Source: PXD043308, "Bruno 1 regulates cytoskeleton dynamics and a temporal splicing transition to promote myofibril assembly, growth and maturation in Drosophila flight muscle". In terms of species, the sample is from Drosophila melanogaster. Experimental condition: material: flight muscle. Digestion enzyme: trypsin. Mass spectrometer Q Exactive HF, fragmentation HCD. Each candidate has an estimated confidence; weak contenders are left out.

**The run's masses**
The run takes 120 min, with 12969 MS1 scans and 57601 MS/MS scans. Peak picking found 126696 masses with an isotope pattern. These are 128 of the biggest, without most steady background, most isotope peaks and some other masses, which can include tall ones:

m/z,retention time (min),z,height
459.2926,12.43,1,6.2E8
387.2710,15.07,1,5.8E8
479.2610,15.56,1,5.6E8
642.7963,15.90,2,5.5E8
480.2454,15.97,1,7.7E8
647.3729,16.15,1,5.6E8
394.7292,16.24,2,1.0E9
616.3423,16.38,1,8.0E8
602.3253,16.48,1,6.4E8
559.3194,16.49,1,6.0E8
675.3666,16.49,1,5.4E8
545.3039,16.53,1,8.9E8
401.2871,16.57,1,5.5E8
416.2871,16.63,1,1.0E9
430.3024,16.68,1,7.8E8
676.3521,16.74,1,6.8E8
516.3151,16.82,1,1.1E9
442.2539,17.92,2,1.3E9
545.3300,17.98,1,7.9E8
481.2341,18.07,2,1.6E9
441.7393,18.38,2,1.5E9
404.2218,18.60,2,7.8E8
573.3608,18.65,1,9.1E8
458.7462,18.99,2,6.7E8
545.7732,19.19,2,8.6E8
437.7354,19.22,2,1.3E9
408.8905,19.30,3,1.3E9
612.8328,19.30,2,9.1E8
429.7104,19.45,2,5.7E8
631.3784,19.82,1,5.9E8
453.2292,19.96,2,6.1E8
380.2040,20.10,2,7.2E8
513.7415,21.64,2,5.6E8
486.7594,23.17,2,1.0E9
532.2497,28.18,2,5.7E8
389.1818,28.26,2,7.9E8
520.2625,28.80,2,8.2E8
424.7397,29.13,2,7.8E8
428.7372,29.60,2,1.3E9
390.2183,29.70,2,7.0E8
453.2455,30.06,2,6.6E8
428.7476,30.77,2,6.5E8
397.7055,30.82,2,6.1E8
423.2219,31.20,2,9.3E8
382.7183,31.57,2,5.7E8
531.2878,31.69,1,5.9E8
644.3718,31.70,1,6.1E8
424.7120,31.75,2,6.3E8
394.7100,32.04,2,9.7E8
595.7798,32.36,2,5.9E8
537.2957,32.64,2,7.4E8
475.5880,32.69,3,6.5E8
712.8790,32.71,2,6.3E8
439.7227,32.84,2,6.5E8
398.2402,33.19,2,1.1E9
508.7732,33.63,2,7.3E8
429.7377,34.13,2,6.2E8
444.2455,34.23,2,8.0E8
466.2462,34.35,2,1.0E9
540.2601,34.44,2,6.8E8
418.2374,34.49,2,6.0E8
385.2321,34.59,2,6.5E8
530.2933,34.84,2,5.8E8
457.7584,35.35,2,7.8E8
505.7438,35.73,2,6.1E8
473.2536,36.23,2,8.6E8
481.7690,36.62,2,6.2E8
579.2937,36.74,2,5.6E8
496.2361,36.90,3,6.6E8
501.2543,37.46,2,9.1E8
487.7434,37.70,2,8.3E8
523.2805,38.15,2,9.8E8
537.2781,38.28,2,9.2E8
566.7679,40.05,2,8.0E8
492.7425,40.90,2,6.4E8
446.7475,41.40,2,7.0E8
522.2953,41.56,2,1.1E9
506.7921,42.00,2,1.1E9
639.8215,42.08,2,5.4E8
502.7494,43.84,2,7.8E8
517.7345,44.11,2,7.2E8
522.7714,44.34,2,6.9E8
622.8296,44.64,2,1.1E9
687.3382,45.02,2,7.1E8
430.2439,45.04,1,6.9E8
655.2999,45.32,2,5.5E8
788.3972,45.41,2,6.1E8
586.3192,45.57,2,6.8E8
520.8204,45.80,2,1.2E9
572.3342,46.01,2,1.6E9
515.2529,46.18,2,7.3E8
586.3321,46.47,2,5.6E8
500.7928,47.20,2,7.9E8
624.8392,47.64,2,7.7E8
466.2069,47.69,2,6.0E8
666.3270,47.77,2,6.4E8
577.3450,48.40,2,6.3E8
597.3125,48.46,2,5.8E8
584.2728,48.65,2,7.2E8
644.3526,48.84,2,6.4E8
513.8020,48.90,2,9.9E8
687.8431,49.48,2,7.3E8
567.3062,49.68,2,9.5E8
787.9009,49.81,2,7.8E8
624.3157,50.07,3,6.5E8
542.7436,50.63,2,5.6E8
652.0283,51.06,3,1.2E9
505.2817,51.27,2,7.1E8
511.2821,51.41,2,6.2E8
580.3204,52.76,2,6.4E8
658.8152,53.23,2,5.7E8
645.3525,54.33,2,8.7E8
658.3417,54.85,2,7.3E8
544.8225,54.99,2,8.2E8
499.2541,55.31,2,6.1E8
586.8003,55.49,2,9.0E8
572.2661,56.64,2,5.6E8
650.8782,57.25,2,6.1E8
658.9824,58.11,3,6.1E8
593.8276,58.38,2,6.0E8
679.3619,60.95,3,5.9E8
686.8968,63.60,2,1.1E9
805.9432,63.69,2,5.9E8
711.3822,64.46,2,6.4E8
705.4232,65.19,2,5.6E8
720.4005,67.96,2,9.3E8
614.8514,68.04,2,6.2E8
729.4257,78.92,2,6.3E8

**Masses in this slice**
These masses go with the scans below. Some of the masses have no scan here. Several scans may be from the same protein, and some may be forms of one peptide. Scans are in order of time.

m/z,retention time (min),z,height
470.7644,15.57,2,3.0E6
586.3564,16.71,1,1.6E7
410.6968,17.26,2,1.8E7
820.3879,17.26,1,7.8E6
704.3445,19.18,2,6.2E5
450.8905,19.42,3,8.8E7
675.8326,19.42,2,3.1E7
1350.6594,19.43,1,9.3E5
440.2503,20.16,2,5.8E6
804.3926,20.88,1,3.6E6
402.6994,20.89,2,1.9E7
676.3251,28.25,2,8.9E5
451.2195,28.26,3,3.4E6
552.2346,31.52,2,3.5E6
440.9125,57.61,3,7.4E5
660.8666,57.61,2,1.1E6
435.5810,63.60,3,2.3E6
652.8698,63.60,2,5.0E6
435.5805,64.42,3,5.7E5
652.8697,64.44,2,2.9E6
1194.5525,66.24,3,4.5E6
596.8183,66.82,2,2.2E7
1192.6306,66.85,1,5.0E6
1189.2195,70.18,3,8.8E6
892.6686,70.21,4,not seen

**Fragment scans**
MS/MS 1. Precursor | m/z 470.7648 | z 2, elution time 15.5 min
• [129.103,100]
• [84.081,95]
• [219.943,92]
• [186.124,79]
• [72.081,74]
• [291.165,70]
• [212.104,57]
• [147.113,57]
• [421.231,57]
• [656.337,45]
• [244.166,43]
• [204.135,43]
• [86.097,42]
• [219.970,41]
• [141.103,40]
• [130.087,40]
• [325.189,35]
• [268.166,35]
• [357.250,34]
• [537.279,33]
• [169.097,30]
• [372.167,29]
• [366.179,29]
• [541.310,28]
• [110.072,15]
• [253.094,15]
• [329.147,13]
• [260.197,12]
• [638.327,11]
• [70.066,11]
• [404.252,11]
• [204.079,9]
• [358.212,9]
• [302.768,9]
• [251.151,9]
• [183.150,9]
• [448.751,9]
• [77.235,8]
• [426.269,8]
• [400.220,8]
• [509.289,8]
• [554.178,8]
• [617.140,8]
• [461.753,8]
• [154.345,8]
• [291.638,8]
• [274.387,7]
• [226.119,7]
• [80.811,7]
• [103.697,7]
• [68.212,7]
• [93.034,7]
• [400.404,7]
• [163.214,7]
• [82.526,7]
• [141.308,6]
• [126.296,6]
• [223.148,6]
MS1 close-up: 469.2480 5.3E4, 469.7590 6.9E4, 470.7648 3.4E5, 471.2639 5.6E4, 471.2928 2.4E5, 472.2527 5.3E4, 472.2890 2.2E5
Ions assigned: 147.113: y1, 204.135: y2, 291.165: y3, 404.252: y4, 541.310: y5, 656.337: y6, 421.231: y7²⁺, 400.220: b3, 537.279: b4, 129.103: y1-H2O, 130.087: y1-NH3, 186.124: y2-H2O, 638.327: y6-H2O, 268.166: b2-NH3, 366.179: internal DHI, 72.081: immonium V, 84.081: immonium K-NH3, 86.097: immonium L/I, 110.072: immonium H
Best hit: VK[Carbamidomethyl]DHISGK, probability 70% / none of these, probability 30%
From: Glycerol-3-phosphate dehydrogenase (Gpo1, Q7K569), if the peptide is right

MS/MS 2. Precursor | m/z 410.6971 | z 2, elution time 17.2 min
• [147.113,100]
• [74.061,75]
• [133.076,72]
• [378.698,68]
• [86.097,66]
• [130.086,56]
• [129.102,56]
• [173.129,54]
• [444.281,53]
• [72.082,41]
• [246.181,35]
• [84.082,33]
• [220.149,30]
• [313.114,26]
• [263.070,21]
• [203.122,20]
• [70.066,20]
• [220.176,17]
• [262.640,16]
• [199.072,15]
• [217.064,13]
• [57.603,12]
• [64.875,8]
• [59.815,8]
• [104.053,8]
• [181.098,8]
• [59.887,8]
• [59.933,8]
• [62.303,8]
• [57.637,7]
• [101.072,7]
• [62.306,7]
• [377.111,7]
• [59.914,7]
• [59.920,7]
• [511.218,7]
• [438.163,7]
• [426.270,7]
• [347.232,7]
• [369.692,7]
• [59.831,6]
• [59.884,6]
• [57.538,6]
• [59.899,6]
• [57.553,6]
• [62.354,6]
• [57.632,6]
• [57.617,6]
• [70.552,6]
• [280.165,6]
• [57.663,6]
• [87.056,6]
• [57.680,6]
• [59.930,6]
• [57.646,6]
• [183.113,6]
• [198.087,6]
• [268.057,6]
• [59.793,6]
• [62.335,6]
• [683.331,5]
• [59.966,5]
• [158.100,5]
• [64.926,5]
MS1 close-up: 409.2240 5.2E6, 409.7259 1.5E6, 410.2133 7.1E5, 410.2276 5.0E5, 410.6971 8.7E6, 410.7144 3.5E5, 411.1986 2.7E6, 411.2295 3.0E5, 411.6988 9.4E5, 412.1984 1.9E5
Ions assigned: 147.113: y1, 246.181: y2, 347.232: y3, 444.281: y4, 263.070: b2, 377.111: b3, 129.102: y1-H2O, 130.086: y1-NH3, 426.270: y4-H2O, 199.072: b2-CH4SO, 313.114: b3-CH4SO, 511.218: b5-CH4SO, 378.698: p-CH4SO²⁺, 70.066: immonium P, 72.082: immonium V, 74.061: immonium T, 84.082: immonium K-NH3, 87.056: immonium N, 104.053: immonium M
Best hit: M[Oxidation]DNPTVK, probability 99%
From: Glycerol-3-phosphate dehydrogenase (Gpo1, Q7K569)

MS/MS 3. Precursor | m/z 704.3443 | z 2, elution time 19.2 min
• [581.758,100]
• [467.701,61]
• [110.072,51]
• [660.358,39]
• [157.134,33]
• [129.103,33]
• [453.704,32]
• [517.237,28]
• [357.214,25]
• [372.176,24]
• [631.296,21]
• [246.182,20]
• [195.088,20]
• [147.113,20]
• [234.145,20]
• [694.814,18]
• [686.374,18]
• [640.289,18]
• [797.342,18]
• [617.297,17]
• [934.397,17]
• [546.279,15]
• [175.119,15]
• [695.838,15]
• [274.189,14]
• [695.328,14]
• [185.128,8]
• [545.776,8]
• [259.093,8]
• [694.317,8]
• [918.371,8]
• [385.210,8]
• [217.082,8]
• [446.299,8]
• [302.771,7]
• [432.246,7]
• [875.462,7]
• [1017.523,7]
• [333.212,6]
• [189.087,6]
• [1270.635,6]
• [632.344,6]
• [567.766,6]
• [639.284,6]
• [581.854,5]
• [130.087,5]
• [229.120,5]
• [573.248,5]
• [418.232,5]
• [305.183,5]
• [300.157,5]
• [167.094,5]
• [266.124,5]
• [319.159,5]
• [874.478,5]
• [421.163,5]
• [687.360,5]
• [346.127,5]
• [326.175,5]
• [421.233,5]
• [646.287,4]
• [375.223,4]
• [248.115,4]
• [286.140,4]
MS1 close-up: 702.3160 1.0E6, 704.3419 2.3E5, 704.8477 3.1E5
Ions assigned: 147.113: y1, 246.182: y2, 375.223: y3, 1270.635: y11, 195.088: b2, 266.124: b3, 934.397: b8, 467.701: b8²⁺, 517.237: b9²⁺, 581.758: b10²⁺, 631.296: b11²⁺, 129.103: y1-H2O, 130.087: y1-NH3, 357.214: y3-H2O, 248.115: b3-H2O, 573.248: b10-NH3²⁺, 167.094: a2, 695.838: p-NH3²⁺, 229.120: internal VE, 110.072: immonium H
Best hit: HGATVC[Carbamidomethyl]NH[Carbamidomethyl]VEVK, probability 55% / none of these, probability 45%
From: Glycerol-3-phosphate dehydrogenase (Gpo1, Q7K569), if the peptide is right

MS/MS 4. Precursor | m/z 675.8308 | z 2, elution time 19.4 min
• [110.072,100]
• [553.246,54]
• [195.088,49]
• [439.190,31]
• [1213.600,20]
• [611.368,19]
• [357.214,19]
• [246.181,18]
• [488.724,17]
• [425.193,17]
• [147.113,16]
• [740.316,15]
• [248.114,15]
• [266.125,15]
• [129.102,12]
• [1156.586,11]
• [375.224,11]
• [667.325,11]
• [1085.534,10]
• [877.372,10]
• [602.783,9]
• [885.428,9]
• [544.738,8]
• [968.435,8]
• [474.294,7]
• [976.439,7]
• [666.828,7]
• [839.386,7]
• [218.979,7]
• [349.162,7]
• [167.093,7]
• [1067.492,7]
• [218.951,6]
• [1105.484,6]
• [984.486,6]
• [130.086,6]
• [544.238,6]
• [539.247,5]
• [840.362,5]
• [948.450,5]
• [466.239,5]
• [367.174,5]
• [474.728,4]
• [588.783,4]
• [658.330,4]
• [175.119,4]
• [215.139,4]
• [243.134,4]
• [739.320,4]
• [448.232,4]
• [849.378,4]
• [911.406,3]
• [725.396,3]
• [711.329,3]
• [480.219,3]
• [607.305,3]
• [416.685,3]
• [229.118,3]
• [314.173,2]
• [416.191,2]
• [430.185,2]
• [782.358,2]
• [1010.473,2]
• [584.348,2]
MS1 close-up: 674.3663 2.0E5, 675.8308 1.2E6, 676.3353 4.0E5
Ions assigned: 147.113: y1, 246.181: y2, 375.224: y3, 474.294: y4, 725.396: y6, 885.428: y7, 984.486: y8, 1085.534: y9, 1156.586: y10, 1213.600: y11, 607.305: y11²⁺, 195.088: b2, 266.125: b3, 367.174: b4, 466.239: b5, 740.316: b7, 877.372: b8, 439.190: b8²⁺, 976.439: b9, 488.724: b9²⁺, 1105.484: b10, 553.246: b10²⁺, 602.783: b11²⁺, 129.102: y1-H2O, 130.086: y1-NH3, 357.214: y3-H2O, 248.114: b3-H2O, 349.162: b4-H2O, 448.232: b5-H2O, 430.185: b8-H2O²⁺, 544.238: b10-H2O²⁺, 544.738: b10-NH3²⁺, 167.093: a2, 849.378: a8, 948.450: a9, 666.828: p-H2O²⁺, 667.325: p-NH3²⁺, 229.118: internal VE, 480.219: internal NHVE, 110.072: immonium H
Best hit: HGATVC[Carbamidomethyl]NHVEVK, probability 99%
From: Glycerol-3-phosphate dehydrogenase (Gpo1, Q7K569)

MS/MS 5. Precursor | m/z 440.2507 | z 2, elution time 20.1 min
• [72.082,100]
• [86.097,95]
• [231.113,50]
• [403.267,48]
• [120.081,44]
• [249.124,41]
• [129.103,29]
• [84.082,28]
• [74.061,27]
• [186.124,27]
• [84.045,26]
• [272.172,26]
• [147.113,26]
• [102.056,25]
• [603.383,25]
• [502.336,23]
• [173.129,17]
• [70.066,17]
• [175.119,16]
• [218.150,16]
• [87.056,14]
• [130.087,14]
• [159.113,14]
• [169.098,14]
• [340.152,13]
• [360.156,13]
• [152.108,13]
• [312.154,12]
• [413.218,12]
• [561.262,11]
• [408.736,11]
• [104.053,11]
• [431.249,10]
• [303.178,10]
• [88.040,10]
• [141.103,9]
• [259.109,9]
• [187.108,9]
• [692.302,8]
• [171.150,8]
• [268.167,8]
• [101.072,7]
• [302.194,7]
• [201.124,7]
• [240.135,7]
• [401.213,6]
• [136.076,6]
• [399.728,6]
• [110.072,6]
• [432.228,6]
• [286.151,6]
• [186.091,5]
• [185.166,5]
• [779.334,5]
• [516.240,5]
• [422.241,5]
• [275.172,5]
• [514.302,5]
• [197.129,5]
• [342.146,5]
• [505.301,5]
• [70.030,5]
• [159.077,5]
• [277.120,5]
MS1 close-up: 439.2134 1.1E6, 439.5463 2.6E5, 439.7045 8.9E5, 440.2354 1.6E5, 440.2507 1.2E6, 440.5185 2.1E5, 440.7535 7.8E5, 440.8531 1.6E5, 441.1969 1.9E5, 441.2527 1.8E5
Ions assigned: 147.113: y1, 218.150: y2, 403.267: y3, 502.336: y4, 603.383: y5, 302.194: y5²⁺, 277.120: b2, 129.103: y1-H2O, 130.087: y1-NH3, 201.124: y2-NH3, 259.109: b2-H2O, 360.156: b3-H2O, 102.056: a1, 249.124: a2, 431.249: p-H2O²⁺, 72.082: immonium V, 74.061: immonium T, 84.045: immonium E-H2O, 84.082: immonium K-NH3, 120.081: immonium F
Best hit: EFTVK[Carbamidomethyl]AK, probability 75% / none of these, probability 25%
From: Glycerol-3-phosphate dehydrogenase (Gpo1, Q7K569), if the peptide is right

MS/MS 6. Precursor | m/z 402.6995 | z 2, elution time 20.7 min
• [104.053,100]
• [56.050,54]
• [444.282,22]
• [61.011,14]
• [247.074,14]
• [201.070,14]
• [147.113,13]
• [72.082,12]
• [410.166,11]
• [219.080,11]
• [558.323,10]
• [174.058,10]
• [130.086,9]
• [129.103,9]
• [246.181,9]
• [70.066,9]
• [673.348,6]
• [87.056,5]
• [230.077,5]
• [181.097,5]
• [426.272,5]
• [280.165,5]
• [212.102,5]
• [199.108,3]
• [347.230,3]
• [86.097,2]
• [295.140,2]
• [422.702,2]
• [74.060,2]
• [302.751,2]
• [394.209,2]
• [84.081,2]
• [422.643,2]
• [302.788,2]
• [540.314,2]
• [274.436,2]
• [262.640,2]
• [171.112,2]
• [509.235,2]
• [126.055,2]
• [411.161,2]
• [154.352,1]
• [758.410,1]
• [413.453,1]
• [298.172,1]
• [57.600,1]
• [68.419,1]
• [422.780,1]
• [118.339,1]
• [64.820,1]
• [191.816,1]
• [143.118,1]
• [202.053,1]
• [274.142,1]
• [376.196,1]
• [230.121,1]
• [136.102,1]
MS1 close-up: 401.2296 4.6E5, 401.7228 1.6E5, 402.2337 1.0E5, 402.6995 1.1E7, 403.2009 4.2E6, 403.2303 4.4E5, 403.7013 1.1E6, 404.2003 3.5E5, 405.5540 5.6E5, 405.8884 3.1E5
Relative to scan 2, the neutral mass is about 16.00 Da lighter. The peaks in common include scan 2's y1, y2, y3 and y4. Moved by the same mass: scan 2's b2 to 247.074.
Ions assigned: 147.113: y1, 246.181: y2, 347.230: y3, 444.282: y4, 558.323: y5, 673.348: y6, 247.074: b2, 129.103: y1-H2O, 130.086: y1-NH3, 426.272: y4-H2O, 540.314: y5-H2O, 219.080: a2, 171.112: internal PT-CO, 181.097: internal PT-H2O, 199.108: internal PT, 212.102: internal NP, 230.077: internal DN, 70.066: immonium P, 72.082: immonium V, 74.060: immonium T, 84.081: immonium K-NH3, 87.056: immonium N, 104.053: immonium M
Best hit: MDNPTVK, probability 99%
From: Glycerol-3-phosphate dehydrogenase (Gpo1, Q7K569)

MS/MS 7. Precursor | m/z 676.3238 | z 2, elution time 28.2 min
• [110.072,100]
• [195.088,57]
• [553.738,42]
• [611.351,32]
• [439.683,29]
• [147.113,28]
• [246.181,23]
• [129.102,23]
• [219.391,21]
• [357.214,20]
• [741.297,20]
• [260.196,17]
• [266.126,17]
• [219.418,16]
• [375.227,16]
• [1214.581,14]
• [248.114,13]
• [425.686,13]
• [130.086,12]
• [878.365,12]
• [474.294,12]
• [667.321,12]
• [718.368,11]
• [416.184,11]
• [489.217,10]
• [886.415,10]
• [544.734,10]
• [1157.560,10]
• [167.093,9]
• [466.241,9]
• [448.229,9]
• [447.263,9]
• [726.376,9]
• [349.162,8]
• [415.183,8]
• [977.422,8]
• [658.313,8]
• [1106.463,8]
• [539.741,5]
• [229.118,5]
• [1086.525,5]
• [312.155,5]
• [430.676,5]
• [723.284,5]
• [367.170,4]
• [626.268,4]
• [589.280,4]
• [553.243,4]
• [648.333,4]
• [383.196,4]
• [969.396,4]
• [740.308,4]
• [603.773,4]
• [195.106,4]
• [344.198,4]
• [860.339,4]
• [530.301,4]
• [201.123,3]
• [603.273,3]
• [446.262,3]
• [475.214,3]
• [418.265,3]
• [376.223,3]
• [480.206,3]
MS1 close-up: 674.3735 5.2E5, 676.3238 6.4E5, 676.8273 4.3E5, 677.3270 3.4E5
Against scan 4, this peptide measures about 0.99 Da heavier. Recurring here: that scan's b2, b3, b4, b5, y1, y2, y3 and y4. Shifted by that mass, divided by the ion's charge: that scan's b7 to 741.297, b8 to 878.365, b8²⁺ to 439.683, b9 to 977.422, b9²⁺ to 489.217.
Ions assigned: 147.113: y1, 246.181: y2, 375.227: y3, 474.294: y4, 611.351: y5, 726.376: y6, 886.415: y7, 1086.525: y9, 1157.560: y10, 1214.581: y11, 195.088: b2, 266.126: b3, 367.170: b4, 466.241: b5, 626.268: b6, 741.297: b7, 878.365: b8, 439.683: b8²⁺, 977.422: b9, 489.217: b9²⁺, 1106.463: b10, 553.738: b10²⁺, 603.273: b11²⁺, 129.102: y1-H2O, 130.086: y1-NH3, 357.214: y3-H2O, 248.114: b3-H2O, 349.162: b4-H2O, 448.229: b5-H2O, 723.284: b7-H2O, 860.339: b8-H2O, 430.676: b8-H2O²⁺, 480.206: b9-H2O²⁺, 544.734: b10-H2O²⁺, 167.093: a2, 667.321: p-H2O²⁺, 201.123: internal TV, 229.118: internal VE, 110.072: immonium H, 603.773: b11²⁺+i
Best hit: HGATVC[Carbamidomethyl]N[Deamidated]HVEVK, probability 99%
From: Glycerol-3-phosphate dehydrogenase (Gpo1, Q7K569)

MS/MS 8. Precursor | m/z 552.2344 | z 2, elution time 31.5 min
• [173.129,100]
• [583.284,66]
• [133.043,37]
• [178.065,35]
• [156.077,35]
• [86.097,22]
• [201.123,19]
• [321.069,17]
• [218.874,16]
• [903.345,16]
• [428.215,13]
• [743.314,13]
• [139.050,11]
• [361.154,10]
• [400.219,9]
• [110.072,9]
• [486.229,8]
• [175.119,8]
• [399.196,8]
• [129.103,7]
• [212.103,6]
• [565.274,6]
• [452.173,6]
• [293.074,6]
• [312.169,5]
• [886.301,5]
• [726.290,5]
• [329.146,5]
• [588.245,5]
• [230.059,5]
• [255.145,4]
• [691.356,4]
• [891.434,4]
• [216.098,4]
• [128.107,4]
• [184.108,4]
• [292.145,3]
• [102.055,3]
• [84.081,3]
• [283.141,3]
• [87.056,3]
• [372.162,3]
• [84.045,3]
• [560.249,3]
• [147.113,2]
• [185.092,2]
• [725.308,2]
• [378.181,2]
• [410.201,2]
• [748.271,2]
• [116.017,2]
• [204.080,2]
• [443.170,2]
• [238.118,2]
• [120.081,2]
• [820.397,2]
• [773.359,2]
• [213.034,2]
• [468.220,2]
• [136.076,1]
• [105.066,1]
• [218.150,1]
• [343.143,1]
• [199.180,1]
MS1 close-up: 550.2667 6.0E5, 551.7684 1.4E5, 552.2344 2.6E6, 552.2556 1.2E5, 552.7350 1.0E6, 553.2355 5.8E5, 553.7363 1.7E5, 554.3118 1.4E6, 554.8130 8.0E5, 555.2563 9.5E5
Ions assigned: 156.077: y1, 255.145: y2, 312.169: y3, 399.196: y4, 486.229: y5, 583.284: y6, 292.145: y6²⁺, 743.314: y7, 372.162: y7²⁺, 903.345: y8, 452.173: y8²⁺, 201.123: b2, 361.154: b3, 468.220: y5-H2O, 565.274: y6-H2O, 283.141: y6-H2O²⁺, 725.308: y7-H2O, 443.170: y8-H2O²⁺, 343.143: b3-H2O, 173.129: a2, 185.092: internal PS, 293.074: internal C[Carbamidomethyl]C[Carbamidomethyl]-CO, 321.069: internal C[Carbamidomethyl]C[Carbamidomethyl], 329.146: internal PSSG, 428.215: internal PSSGV, 86.097: immonium L/I, 110.072: immonium H, 133.043: immonium C(cam)
Best hit: SIC[Carbamidomethyl]C[Carbamidomethyl]PSSGVH, probability 99%
From: Glycerol-3-phosphate dehydrogenase (Gpo1, Q7K569)

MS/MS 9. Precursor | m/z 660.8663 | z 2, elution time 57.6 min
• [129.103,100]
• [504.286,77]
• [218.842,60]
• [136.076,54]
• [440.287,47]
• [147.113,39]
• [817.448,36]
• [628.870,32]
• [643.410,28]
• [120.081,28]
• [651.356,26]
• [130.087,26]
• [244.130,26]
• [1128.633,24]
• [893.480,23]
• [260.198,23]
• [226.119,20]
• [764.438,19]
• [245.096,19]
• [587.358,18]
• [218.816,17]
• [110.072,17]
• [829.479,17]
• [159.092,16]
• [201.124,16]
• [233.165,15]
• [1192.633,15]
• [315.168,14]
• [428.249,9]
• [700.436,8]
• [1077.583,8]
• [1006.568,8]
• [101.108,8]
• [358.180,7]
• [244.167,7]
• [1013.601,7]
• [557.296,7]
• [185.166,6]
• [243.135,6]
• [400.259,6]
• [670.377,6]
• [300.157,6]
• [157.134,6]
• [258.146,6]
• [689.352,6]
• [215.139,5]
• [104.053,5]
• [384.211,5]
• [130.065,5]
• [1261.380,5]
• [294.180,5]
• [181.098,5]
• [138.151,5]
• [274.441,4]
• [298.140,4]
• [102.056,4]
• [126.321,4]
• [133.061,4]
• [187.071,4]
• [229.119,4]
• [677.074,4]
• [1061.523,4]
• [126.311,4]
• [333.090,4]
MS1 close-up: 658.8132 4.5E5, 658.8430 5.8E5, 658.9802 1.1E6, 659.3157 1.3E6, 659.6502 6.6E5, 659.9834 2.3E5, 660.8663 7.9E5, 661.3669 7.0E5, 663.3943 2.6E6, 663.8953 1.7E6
Ions assigned: 147.113: y1, 260.198: y2, 504.286: y4, 651.356: y5, 764.438: y6, 893.480: y7, 1006.568: y8, 1192.633: y10, 244.130: b2, 315.168: b3, 428.249: b4, 557.296: b5, 670.377: b6, 817.448: b7, 1061.523: b9, 129.103: y1-H2O, 130.087: y1-NH3, 440.287: y4-CH4SO, 587.358: y5-CH4SO, 700.436: y6-CH4SO, 829.479: y7-CH4SO, 1013.601: y9-CH4SO, 1128.633: y10-CH4SO, 226.119: b2-H2O, 298.140: b3-NH3, 101.108: a1, 400.259: a4, 628.870: p-CH4SO²⁺, 187.071: internal DA, 215.139: internal LE-CO, 243.135: internal LE, 245.096: internal PM[Oxidation], 300.157: internal DAL, 358.180: internal PM[Oxidation]L, 102.056: immonium E, 104.053: immonium M, 120.081: immonium F
Best hit: KDALELFPM[Oxidation]LK, probability 99%
From: Glycerol-3-phosphate dehydrogenase (Gpo1, Q7K569)

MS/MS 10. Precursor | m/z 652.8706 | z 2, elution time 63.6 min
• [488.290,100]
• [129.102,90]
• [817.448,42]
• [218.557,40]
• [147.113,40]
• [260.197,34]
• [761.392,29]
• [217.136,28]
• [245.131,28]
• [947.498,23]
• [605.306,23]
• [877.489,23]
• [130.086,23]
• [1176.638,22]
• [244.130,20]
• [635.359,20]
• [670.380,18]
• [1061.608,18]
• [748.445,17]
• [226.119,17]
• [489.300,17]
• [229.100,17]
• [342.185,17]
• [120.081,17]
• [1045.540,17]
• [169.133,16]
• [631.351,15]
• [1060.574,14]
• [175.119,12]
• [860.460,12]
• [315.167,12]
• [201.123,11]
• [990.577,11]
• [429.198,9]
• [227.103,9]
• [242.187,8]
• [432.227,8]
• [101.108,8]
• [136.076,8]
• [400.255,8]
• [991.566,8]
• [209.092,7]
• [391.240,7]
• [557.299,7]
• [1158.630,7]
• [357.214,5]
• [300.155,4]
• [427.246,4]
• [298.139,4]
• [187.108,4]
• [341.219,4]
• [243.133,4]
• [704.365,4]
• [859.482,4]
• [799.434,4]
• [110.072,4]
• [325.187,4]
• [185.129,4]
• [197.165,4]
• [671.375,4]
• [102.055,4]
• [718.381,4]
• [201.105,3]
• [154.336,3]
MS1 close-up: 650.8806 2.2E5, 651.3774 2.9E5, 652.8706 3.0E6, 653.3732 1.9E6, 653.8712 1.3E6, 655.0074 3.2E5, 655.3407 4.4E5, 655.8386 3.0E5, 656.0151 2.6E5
Against scan 9, the neutral mass is about 15.99 Da lighter. The peaks in common include that scan's b2, b3, b5, b6, b7, y1 and y2. Moved by the same mass: scan 9's b9 to 1045.540, y4 to 488.290, y5 to 635.359, y6 to 748.445, y7 to 877.489.
Ions assigned: 147.113: y1, 260.197: y2, 391.240: y3, 488.290: y4, 635.359: y5, 748.445: y6, 877.489: y7, 990.577: y8, 1061.608: y9, 1176.638: y10, 244.130: b2, 315.167: b3, 557.299: b5, 670.380: b6, 817.448: b7, 1045.540: b9, 1158.630: b10, 129.102: y1-H2O, 130.086: y1-NH3, 242.187: y2-H2O, 859.482: y7-H2O, 860.460: y7-NH3, 226.119: b2-H2O, 227.103: b2-NH3, 298.139: b3-NH3, 799.434: b7-H2O, 101.108: a1, 185.129: internal AL, 201.105: internal PM-CO, 217.136: internal FP-CO, 229.100: internal PM, 243.133: internal LE, 245.131: internal FP, 300.155: internal DAL, 342.185: internal PML, 429.198: internal DALE, 102.055: immonium E, 120.081: immonium F
Best hit: KDALELFPMLK, probability 99%
From: Glycerol-3-phosphate dehydrogenase (Gpo1, Q7K569)

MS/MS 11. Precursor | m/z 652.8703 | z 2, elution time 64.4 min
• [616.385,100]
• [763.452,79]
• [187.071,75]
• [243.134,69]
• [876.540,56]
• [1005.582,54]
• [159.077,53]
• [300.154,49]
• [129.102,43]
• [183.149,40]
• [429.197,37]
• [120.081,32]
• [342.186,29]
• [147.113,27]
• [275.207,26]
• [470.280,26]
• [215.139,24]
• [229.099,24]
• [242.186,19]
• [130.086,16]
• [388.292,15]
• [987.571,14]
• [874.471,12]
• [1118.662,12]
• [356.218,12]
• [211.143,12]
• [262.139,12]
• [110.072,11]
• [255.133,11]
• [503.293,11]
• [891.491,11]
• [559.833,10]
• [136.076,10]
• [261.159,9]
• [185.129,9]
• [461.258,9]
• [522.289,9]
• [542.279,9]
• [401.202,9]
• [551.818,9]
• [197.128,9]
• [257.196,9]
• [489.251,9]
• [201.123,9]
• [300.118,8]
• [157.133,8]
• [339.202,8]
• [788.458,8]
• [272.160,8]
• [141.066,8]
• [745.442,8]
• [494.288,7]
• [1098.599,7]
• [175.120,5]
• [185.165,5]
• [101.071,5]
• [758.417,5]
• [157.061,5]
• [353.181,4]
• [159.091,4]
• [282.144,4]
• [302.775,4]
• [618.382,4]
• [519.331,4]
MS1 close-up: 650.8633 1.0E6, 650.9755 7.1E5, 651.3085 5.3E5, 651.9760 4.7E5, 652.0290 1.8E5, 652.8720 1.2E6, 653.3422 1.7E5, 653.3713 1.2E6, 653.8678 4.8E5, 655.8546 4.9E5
Ions assigned: 147.113: y1, 275.207: y2, 388.292: y3, 519.331: y4, 616.385: y5, 763.452: y6, 876.540: y7, 1005.582: y8, 503.293: y8²⁺, 1118.662: y9, 559.833: y9²⁺, 187.071: b2, 300.154: b3, 429.197: b4, 542.279: b5, 129.102: y1-H2O, 130.086: y1-NH3, 257.196: y2-H2O, 987.571: y8-H2O, 494.288: y8-H2O²⁺, 282.144: b3-H2O, 159.077: a2, 272.160: a3, 401.202: a4, 157.133: internal AL-CO, 185.129: internal AL, 215.139: internal LE-CO, 229.099: internal PM, 242.186: internal LK, 243.134: internal LE, 261.159: internal LF, 342.186: internal PML, 356.218: internal LEL, 470.280: internal PMLK, 489.251: internal LFPM, 120.081: immonium F
Best hit: DALELFPMLKK, probability 99%
From: Glycerol-3-phosphate dehydrogenase (Gpo1, Q7K569)

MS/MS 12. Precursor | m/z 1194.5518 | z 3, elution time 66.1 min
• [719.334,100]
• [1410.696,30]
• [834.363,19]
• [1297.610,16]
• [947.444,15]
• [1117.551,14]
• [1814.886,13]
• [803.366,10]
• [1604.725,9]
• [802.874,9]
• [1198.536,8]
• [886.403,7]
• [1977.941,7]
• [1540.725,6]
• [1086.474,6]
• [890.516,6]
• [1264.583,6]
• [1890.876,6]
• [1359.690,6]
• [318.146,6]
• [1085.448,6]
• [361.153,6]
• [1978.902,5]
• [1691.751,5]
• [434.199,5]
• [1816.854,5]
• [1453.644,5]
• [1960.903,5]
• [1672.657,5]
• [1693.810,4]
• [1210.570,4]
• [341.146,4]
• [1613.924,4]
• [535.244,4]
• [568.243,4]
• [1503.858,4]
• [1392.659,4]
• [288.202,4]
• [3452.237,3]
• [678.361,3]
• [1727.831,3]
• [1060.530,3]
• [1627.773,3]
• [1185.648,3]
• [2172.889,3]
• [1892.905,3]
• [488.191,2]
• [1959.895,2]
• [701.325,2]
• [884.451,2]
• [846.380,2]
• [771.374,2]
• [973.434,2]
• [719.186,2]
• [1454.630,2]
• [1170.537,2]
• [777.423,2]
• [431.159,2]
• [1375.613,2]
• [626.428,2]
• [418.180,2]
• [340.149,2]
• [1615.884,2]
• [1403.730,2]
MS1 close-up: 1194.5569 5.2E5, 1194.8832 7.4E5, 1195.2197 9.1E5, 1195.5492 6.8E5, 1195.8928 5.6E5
Ions assigned: 434.199: y4, 535.244: y5, 719.334: y7, 834.363: y8, 947.444: y9, 1060.530: y10, 1117.551: y11, 1264.583: y12, 1392.659: y13, 1604.725: y15, 802.874: y15²⁺, 1691.751: y16, 846.380: y16²⁺, 1086.474: y20²⁺, 361.153: b3, 1085.448: b10, 1198.536: b11, 1297.610: b12, 1410.696: b13, 1727.831: b16, 1890.876: b17, 1977.941: b18, 701.325: y7-H2O, 1375.613: y13-NH3, 1540.725: y15-CH4SO, 1959.895: b18-H2O, 1170.537: a11, 318.146: internal PGY, 341.146: internal PDQ, 568.243: internal PGYYS, 1960.903: b18-H2O+i
Best hit: SIC[Carbamidomethyl]C[Carbamidomethyl]PSSGVHIVLPGYYSPDQM[Oxidation]GLLDPSTSDGR, probability 99%
From: Glycerol-3-phosphate dehydrogenase (Gpo1, Q7K569)

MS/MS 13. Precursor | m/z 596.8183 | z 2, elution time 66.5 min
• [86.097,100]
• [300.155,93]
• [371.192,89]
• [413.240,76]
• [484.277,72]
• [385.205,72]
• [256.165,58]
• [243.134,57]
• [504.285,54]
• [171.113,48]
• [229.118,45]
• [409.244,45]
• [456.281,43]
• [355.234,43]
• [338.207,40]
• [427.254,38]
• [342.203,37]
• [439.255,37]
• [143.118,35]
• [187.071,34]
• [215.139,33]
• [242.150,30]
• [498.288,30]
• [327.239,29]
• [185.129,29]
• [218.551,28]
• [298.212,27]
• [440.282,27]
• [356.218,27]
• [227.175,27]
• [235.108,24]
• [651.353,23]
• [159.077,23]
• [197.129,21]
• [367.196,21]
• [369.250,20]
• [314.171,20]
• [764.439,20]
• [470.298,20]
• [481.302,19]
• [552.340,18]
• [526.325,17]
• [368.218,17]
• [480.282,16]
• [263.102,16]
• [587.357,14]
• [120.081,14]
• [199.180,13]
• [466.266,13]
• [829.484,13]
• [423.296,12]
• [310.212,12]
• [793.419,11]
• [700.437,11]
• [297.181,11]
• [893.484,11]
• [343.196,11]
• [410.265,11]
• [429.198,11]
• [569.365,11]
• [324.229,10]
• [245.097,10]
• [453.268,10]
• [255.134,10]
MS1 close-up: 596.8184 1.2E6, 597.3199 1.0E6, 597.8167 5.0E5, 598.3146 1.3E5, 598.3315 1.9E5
Against scan 9, this peptide measures about 128.10 Da lighter. Shared peaks include scan 9's y4, y5, y6 and y7. Shifted by that mass: that scan's b3 to 187.071 (b2 here), b4 to 300.155 (b3 here), b5 to 429.198 (b4 here).
Ions assigned: 504.285: y4, 651.353: y5, 764.439: y6, 893.484: y7, 187.071: b2, 300.155: b3, 429.198: b4, 587.357: y5-CH4SO, 700.437: y6-CH4SO, 829.484: y7-CH4SO, 159.077: a2, 86.097: immonium L/I, 120.081: immonium F
Best hit: DALELFPM[Oxidation]LK, probability 99%
From: Glycerol-3-phosphate dehydrogenase (Gpo1, Q7K569)

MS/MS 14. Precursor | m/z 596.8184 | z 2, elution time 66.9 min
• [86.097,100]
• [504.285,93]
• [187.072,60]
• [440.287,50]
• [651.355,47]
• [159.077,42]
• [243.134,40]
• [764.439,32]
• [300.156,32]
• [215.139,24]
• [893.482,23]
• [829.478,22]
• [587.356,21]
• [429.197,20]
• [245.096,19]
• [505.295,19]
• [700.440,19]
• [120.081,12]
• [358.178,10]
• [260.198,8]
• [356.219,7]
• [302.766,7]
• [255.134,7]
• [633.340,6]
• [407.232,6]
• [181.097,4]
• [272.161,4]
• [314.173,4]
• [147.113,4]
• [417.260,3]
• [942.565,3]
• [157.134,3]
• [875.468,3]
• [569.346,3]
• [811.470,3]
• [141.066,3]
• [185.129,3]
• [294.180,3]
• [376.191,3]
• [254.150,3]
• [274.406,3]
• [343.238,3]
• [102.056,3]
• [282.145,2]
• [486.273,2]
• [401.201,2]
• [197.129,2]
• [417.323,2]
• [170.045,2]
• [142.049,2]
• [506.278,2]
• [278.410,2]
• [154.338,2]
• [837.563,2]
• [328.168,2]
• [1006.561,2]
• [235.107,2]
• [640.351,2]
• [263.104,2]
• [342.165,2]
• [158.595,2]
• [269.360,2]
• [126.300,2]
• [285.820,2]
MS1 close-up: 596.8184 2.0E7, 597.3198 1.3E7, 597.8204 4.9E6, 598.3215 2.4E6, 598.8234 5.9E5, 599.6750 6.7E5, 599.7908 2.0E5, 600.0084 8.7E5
Same precursor as scan 13 and at about the same time. Shared peaks include that scan's b2, b3, b4, y4, y5, y6 and y7.
Ions assigned: 147.113: y1, 260.198: y2, 407.232: y3, 504.285: y4, 651.355: y5, 764.439: y6, 893.482: y7, 1006.561: y8, 187.072: b2, 300.156: b3, 429.197: b4, 440.287: y4-CH4SO, 486.273: y4-H2O, 587.356: y5-CH4SO, 700.440: y6-CH4SO, 829.478: y7-CH4SO, 875.468: y7-H2O, 942.565: y8-CH4SO, 282.145: b3-H2O, 159.077: a2, 272.161: a3, 401.201: a4, 157.134: internal AL-CO, 185.129: internal AL, 215.139: internal LE-CO, 243.134: internal LE, 245.096: internal PM[Oxidation], 314.173: internal ALE, 356.219: internal LEL, 358.178: internal PM[Oxidation]L, 86.097: immonium L/I, 102.056: immonium E, 120.081: immonium F
Best hit: DALELFPM[Oxidation]LK, probability 99%
From: Glycerol-3-phosphate dehydrogenase (Gpo1, Q7K569)

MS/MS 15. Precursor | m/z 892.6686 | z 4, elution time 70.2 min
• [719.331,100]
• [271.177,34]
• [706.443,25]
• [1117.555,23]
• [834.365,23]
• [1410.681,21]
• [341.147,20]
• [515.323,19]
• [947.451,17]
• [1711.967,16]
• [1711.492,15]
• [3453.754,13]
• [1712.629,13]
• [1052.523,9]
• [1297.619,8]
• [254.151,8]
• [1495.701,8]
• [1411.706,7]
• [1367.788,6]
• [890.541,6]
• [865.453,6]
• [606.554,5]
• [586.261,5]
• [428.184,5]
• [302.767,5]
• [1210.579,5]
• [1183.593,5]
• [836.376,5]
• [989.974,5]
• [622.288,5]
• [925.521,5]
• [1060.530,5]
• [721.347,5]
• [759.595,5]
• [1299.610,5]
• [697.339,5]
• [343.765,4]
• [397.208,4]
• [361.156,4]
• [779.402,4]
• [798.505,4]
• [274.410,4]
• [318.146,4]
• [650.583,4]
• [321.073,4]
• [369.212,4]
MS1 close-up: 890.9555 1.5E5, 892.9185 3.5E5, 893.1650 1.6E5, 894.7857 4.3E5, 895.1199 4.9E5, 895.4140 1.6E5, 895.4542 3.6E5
Ions assigned: 622.288: y6, 719.331: y7, 834.365: y8, 947.451: y9, 1060.530: y10, 1117.555: y11, 361.156: b3, 1297.619: b12, 1410.681: b13, 318.146: internal PGY, 341.147: internal PDQ, 428.184: internal SPDQ
Best hit: SIC[Carbamidomethyl]C[Carbamidomethyl]PSSGVHIVLPGYYSPDQMGLLDPSTSDGR via the M+2 peak, probability 90%
From: Glycerol-3-phosphate dehydrogenase (Gpo1, Q7K569)

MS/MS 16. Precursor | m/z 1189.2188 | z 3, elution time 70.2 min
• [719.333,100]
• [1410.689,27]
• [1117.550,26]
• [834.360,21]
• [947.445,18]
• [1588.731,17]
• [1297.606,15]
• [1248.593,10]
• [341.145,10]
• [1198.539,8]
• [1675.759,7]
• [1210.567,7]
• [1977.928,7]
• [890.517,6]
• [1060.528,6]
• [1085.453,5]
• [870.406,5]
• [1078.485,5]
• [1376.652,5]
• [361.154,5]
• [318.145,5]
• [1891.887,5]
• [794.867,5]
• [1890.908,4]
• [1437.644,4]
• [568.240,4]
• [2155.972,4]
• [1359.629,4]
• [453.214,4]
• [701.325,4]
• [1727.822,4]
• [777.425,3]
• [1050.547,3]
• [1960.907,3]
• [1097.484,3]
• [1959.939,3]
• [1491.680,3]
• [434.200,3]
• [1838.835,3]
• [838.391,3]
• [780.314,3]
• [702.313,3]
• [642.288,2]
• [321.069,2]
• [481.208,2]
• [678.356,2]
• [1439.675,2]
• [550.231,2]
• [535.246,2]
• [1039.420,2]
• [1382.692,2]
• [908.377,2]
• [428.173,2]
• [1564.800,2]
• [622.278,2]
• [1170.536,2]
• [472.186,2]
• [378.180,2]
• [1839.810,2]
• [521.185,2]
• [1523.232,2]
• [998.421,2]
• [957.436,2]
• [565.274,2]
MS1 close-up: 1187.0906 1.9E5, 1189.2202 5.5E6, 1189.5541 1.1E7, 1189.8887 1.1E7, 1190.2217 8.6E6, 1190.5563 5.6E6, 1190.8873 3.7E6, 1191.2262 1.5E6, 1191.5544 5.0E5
Relative to scan 12, the neutral mass is about 16.00 Da lighter. The peaks in common include that scan's b18, y4, y5, y7, y8, y9, y10 and y11. Moved by the same mass, divided by the ion's charge: scan 12's y12 to 1248.593, y13 to 1376.652, y15 to 1588.731, y15²⁺ to 794.867, y16 to 1675.759.
Ions assigned: 434.200: y4, 535.246: y5, 622.278: y6, 719.333: y7, 834.360: y8, 947.445: y9, 1060.528: y10, 1117.550: y11, 1248.593: y12, 1376.652: y13, 1491.680: y14, 1588.731: y15, 794.867: y15²⁺, 1675.759: y16, 838.391: y16²⁺, 1838.835: y17, 2155.972: y20, 1078.485: y20²⁺, 1523.232: y29²⁺, 361.154: b3, 521.185: b4, 1085.453: b10, 1198.539: b11, 1297.606: b12, 1410.689: b13, 1727.822: b16, 1890.908: b17, 1977.928: b18, 701.325: y7-H2O, 702.313: y7-NH3, 1359.629: y13-NH3, 1170.536: a11, 1382.692: a13, 318.145: internal PGY, 321.069: internal C[Carbamidomethyl]C[Carbamidomethyl], 341.145: internal PDQ, 472.186: internal PDQM, 481.208: internal PGYY, 565.274: internal PSSGVH, 568.240: internal PGYYS, 642.288: internal PDQMGL
Best hit: SIC[Carbamidomethyl]C[Carbamidomethyl]PSSGVHIVLPGYYSPDQMGLLDPSTSDGR, probability 99%
From: Glycerol-3-phosphate dehydrogenase (Gpo1, Q7K569)

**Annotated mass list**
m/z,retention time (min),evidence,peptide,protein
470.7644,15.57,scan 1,VK[Carbamidomethyl]DHISGK (uncertain),"Gpo1, if the peptide is right"
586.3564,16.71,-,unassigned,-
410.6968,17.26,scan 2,M[Oxidation]DNPTVK,Gpo1
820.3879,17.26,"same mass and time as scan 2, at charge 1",M[Oxidation]DNPTVK,Gpo1
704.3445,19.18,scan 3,HGATVC[Carbamidomethyl]NH[Carbamidomethyl]VEVK (uncertain),"Gpo1, if the peptide is right"
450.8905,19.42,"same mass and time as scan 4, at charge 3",HGATVC[Carbamidomethyl]NHVEVK,Gpo1
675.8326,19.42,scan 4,HGATVC[Carbamidomethyl]NHVEVK,Gpo1
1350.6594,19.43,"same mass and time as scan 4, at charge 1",HGATVC[Carbamidomethyl]NHVEVK,Gpo1
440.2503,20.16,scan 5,EFTVK[Carbamidomethyl]AK (uncertain),"Gpo1, if the peptide is right"
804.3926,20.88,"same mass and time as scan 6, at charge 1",MDNPTVK,Gpo1
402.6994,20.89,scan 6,MDNPTVK,Gpo1
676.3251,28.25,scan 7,HGATVC[Carbamidomethyl]N[Deamidated]HVEVK,Gpo1
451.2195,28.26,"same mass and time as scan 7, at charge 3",HGATVC[Carbamidomethyl]N[Deamidated]HVEVK,Gpo1
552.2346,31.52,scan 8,SIC[Carbamidomethyl]C[Carbamidomethyl]PSSGVH,Gpo1
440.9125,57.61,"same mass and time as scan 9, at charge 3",KDALELFPM[Oxidation]LK,Gpo1
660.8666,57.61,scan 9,KDALELFPM[Oxidation]LK,Gpo1
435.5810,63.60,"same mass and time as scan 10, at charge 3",KDALELFPMLK,Gpo1
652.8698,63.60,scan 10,KDALELFPMLK,Gpo1
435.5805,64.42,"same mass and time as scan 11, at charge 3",DALELFPMLKK,Gpo1
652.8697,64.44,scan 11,DALELFPMLKK,Gpo1
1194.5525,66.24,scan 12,SIC[Carbamidomethyl]C[Carbamidomethyl]PSSGVHIVLPGYYSPDQM[Oxidation]GLLDPSTSDGR,Gpo1
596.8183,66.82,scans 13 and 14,DALELFPM[Oxidation]LK,Gpo1
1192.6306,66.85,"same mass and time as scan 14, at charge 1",DALELFPM[Oxidation]LK,Gpo1
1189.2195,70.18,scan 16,SIC[Carbamidomethyl]C[Carbamidomethyl]PSSGVHIVLPGYYSPDQMGLLDPSTSDGR,Gpo1
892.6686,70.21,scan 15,SIC[Carbamidomethyl]C[Carbamidomethyl]PSSGVHIVLPGYYSPDQMGLLDPSTSDGR via the M+2 peak,Gpo1

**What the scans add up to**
- Scans 2, 4, 6, 7, 8, 9, 10, 11, 12, 13, 14, 15 and 16: 7 peptides of Glycerol-3-phosphate dehydrogenase (Gpo1, Q7K569). These scans cover residues 192-203, 233-244 and 293-332 of its 724 residues. Scans 1, 3 and 5 may belong here too.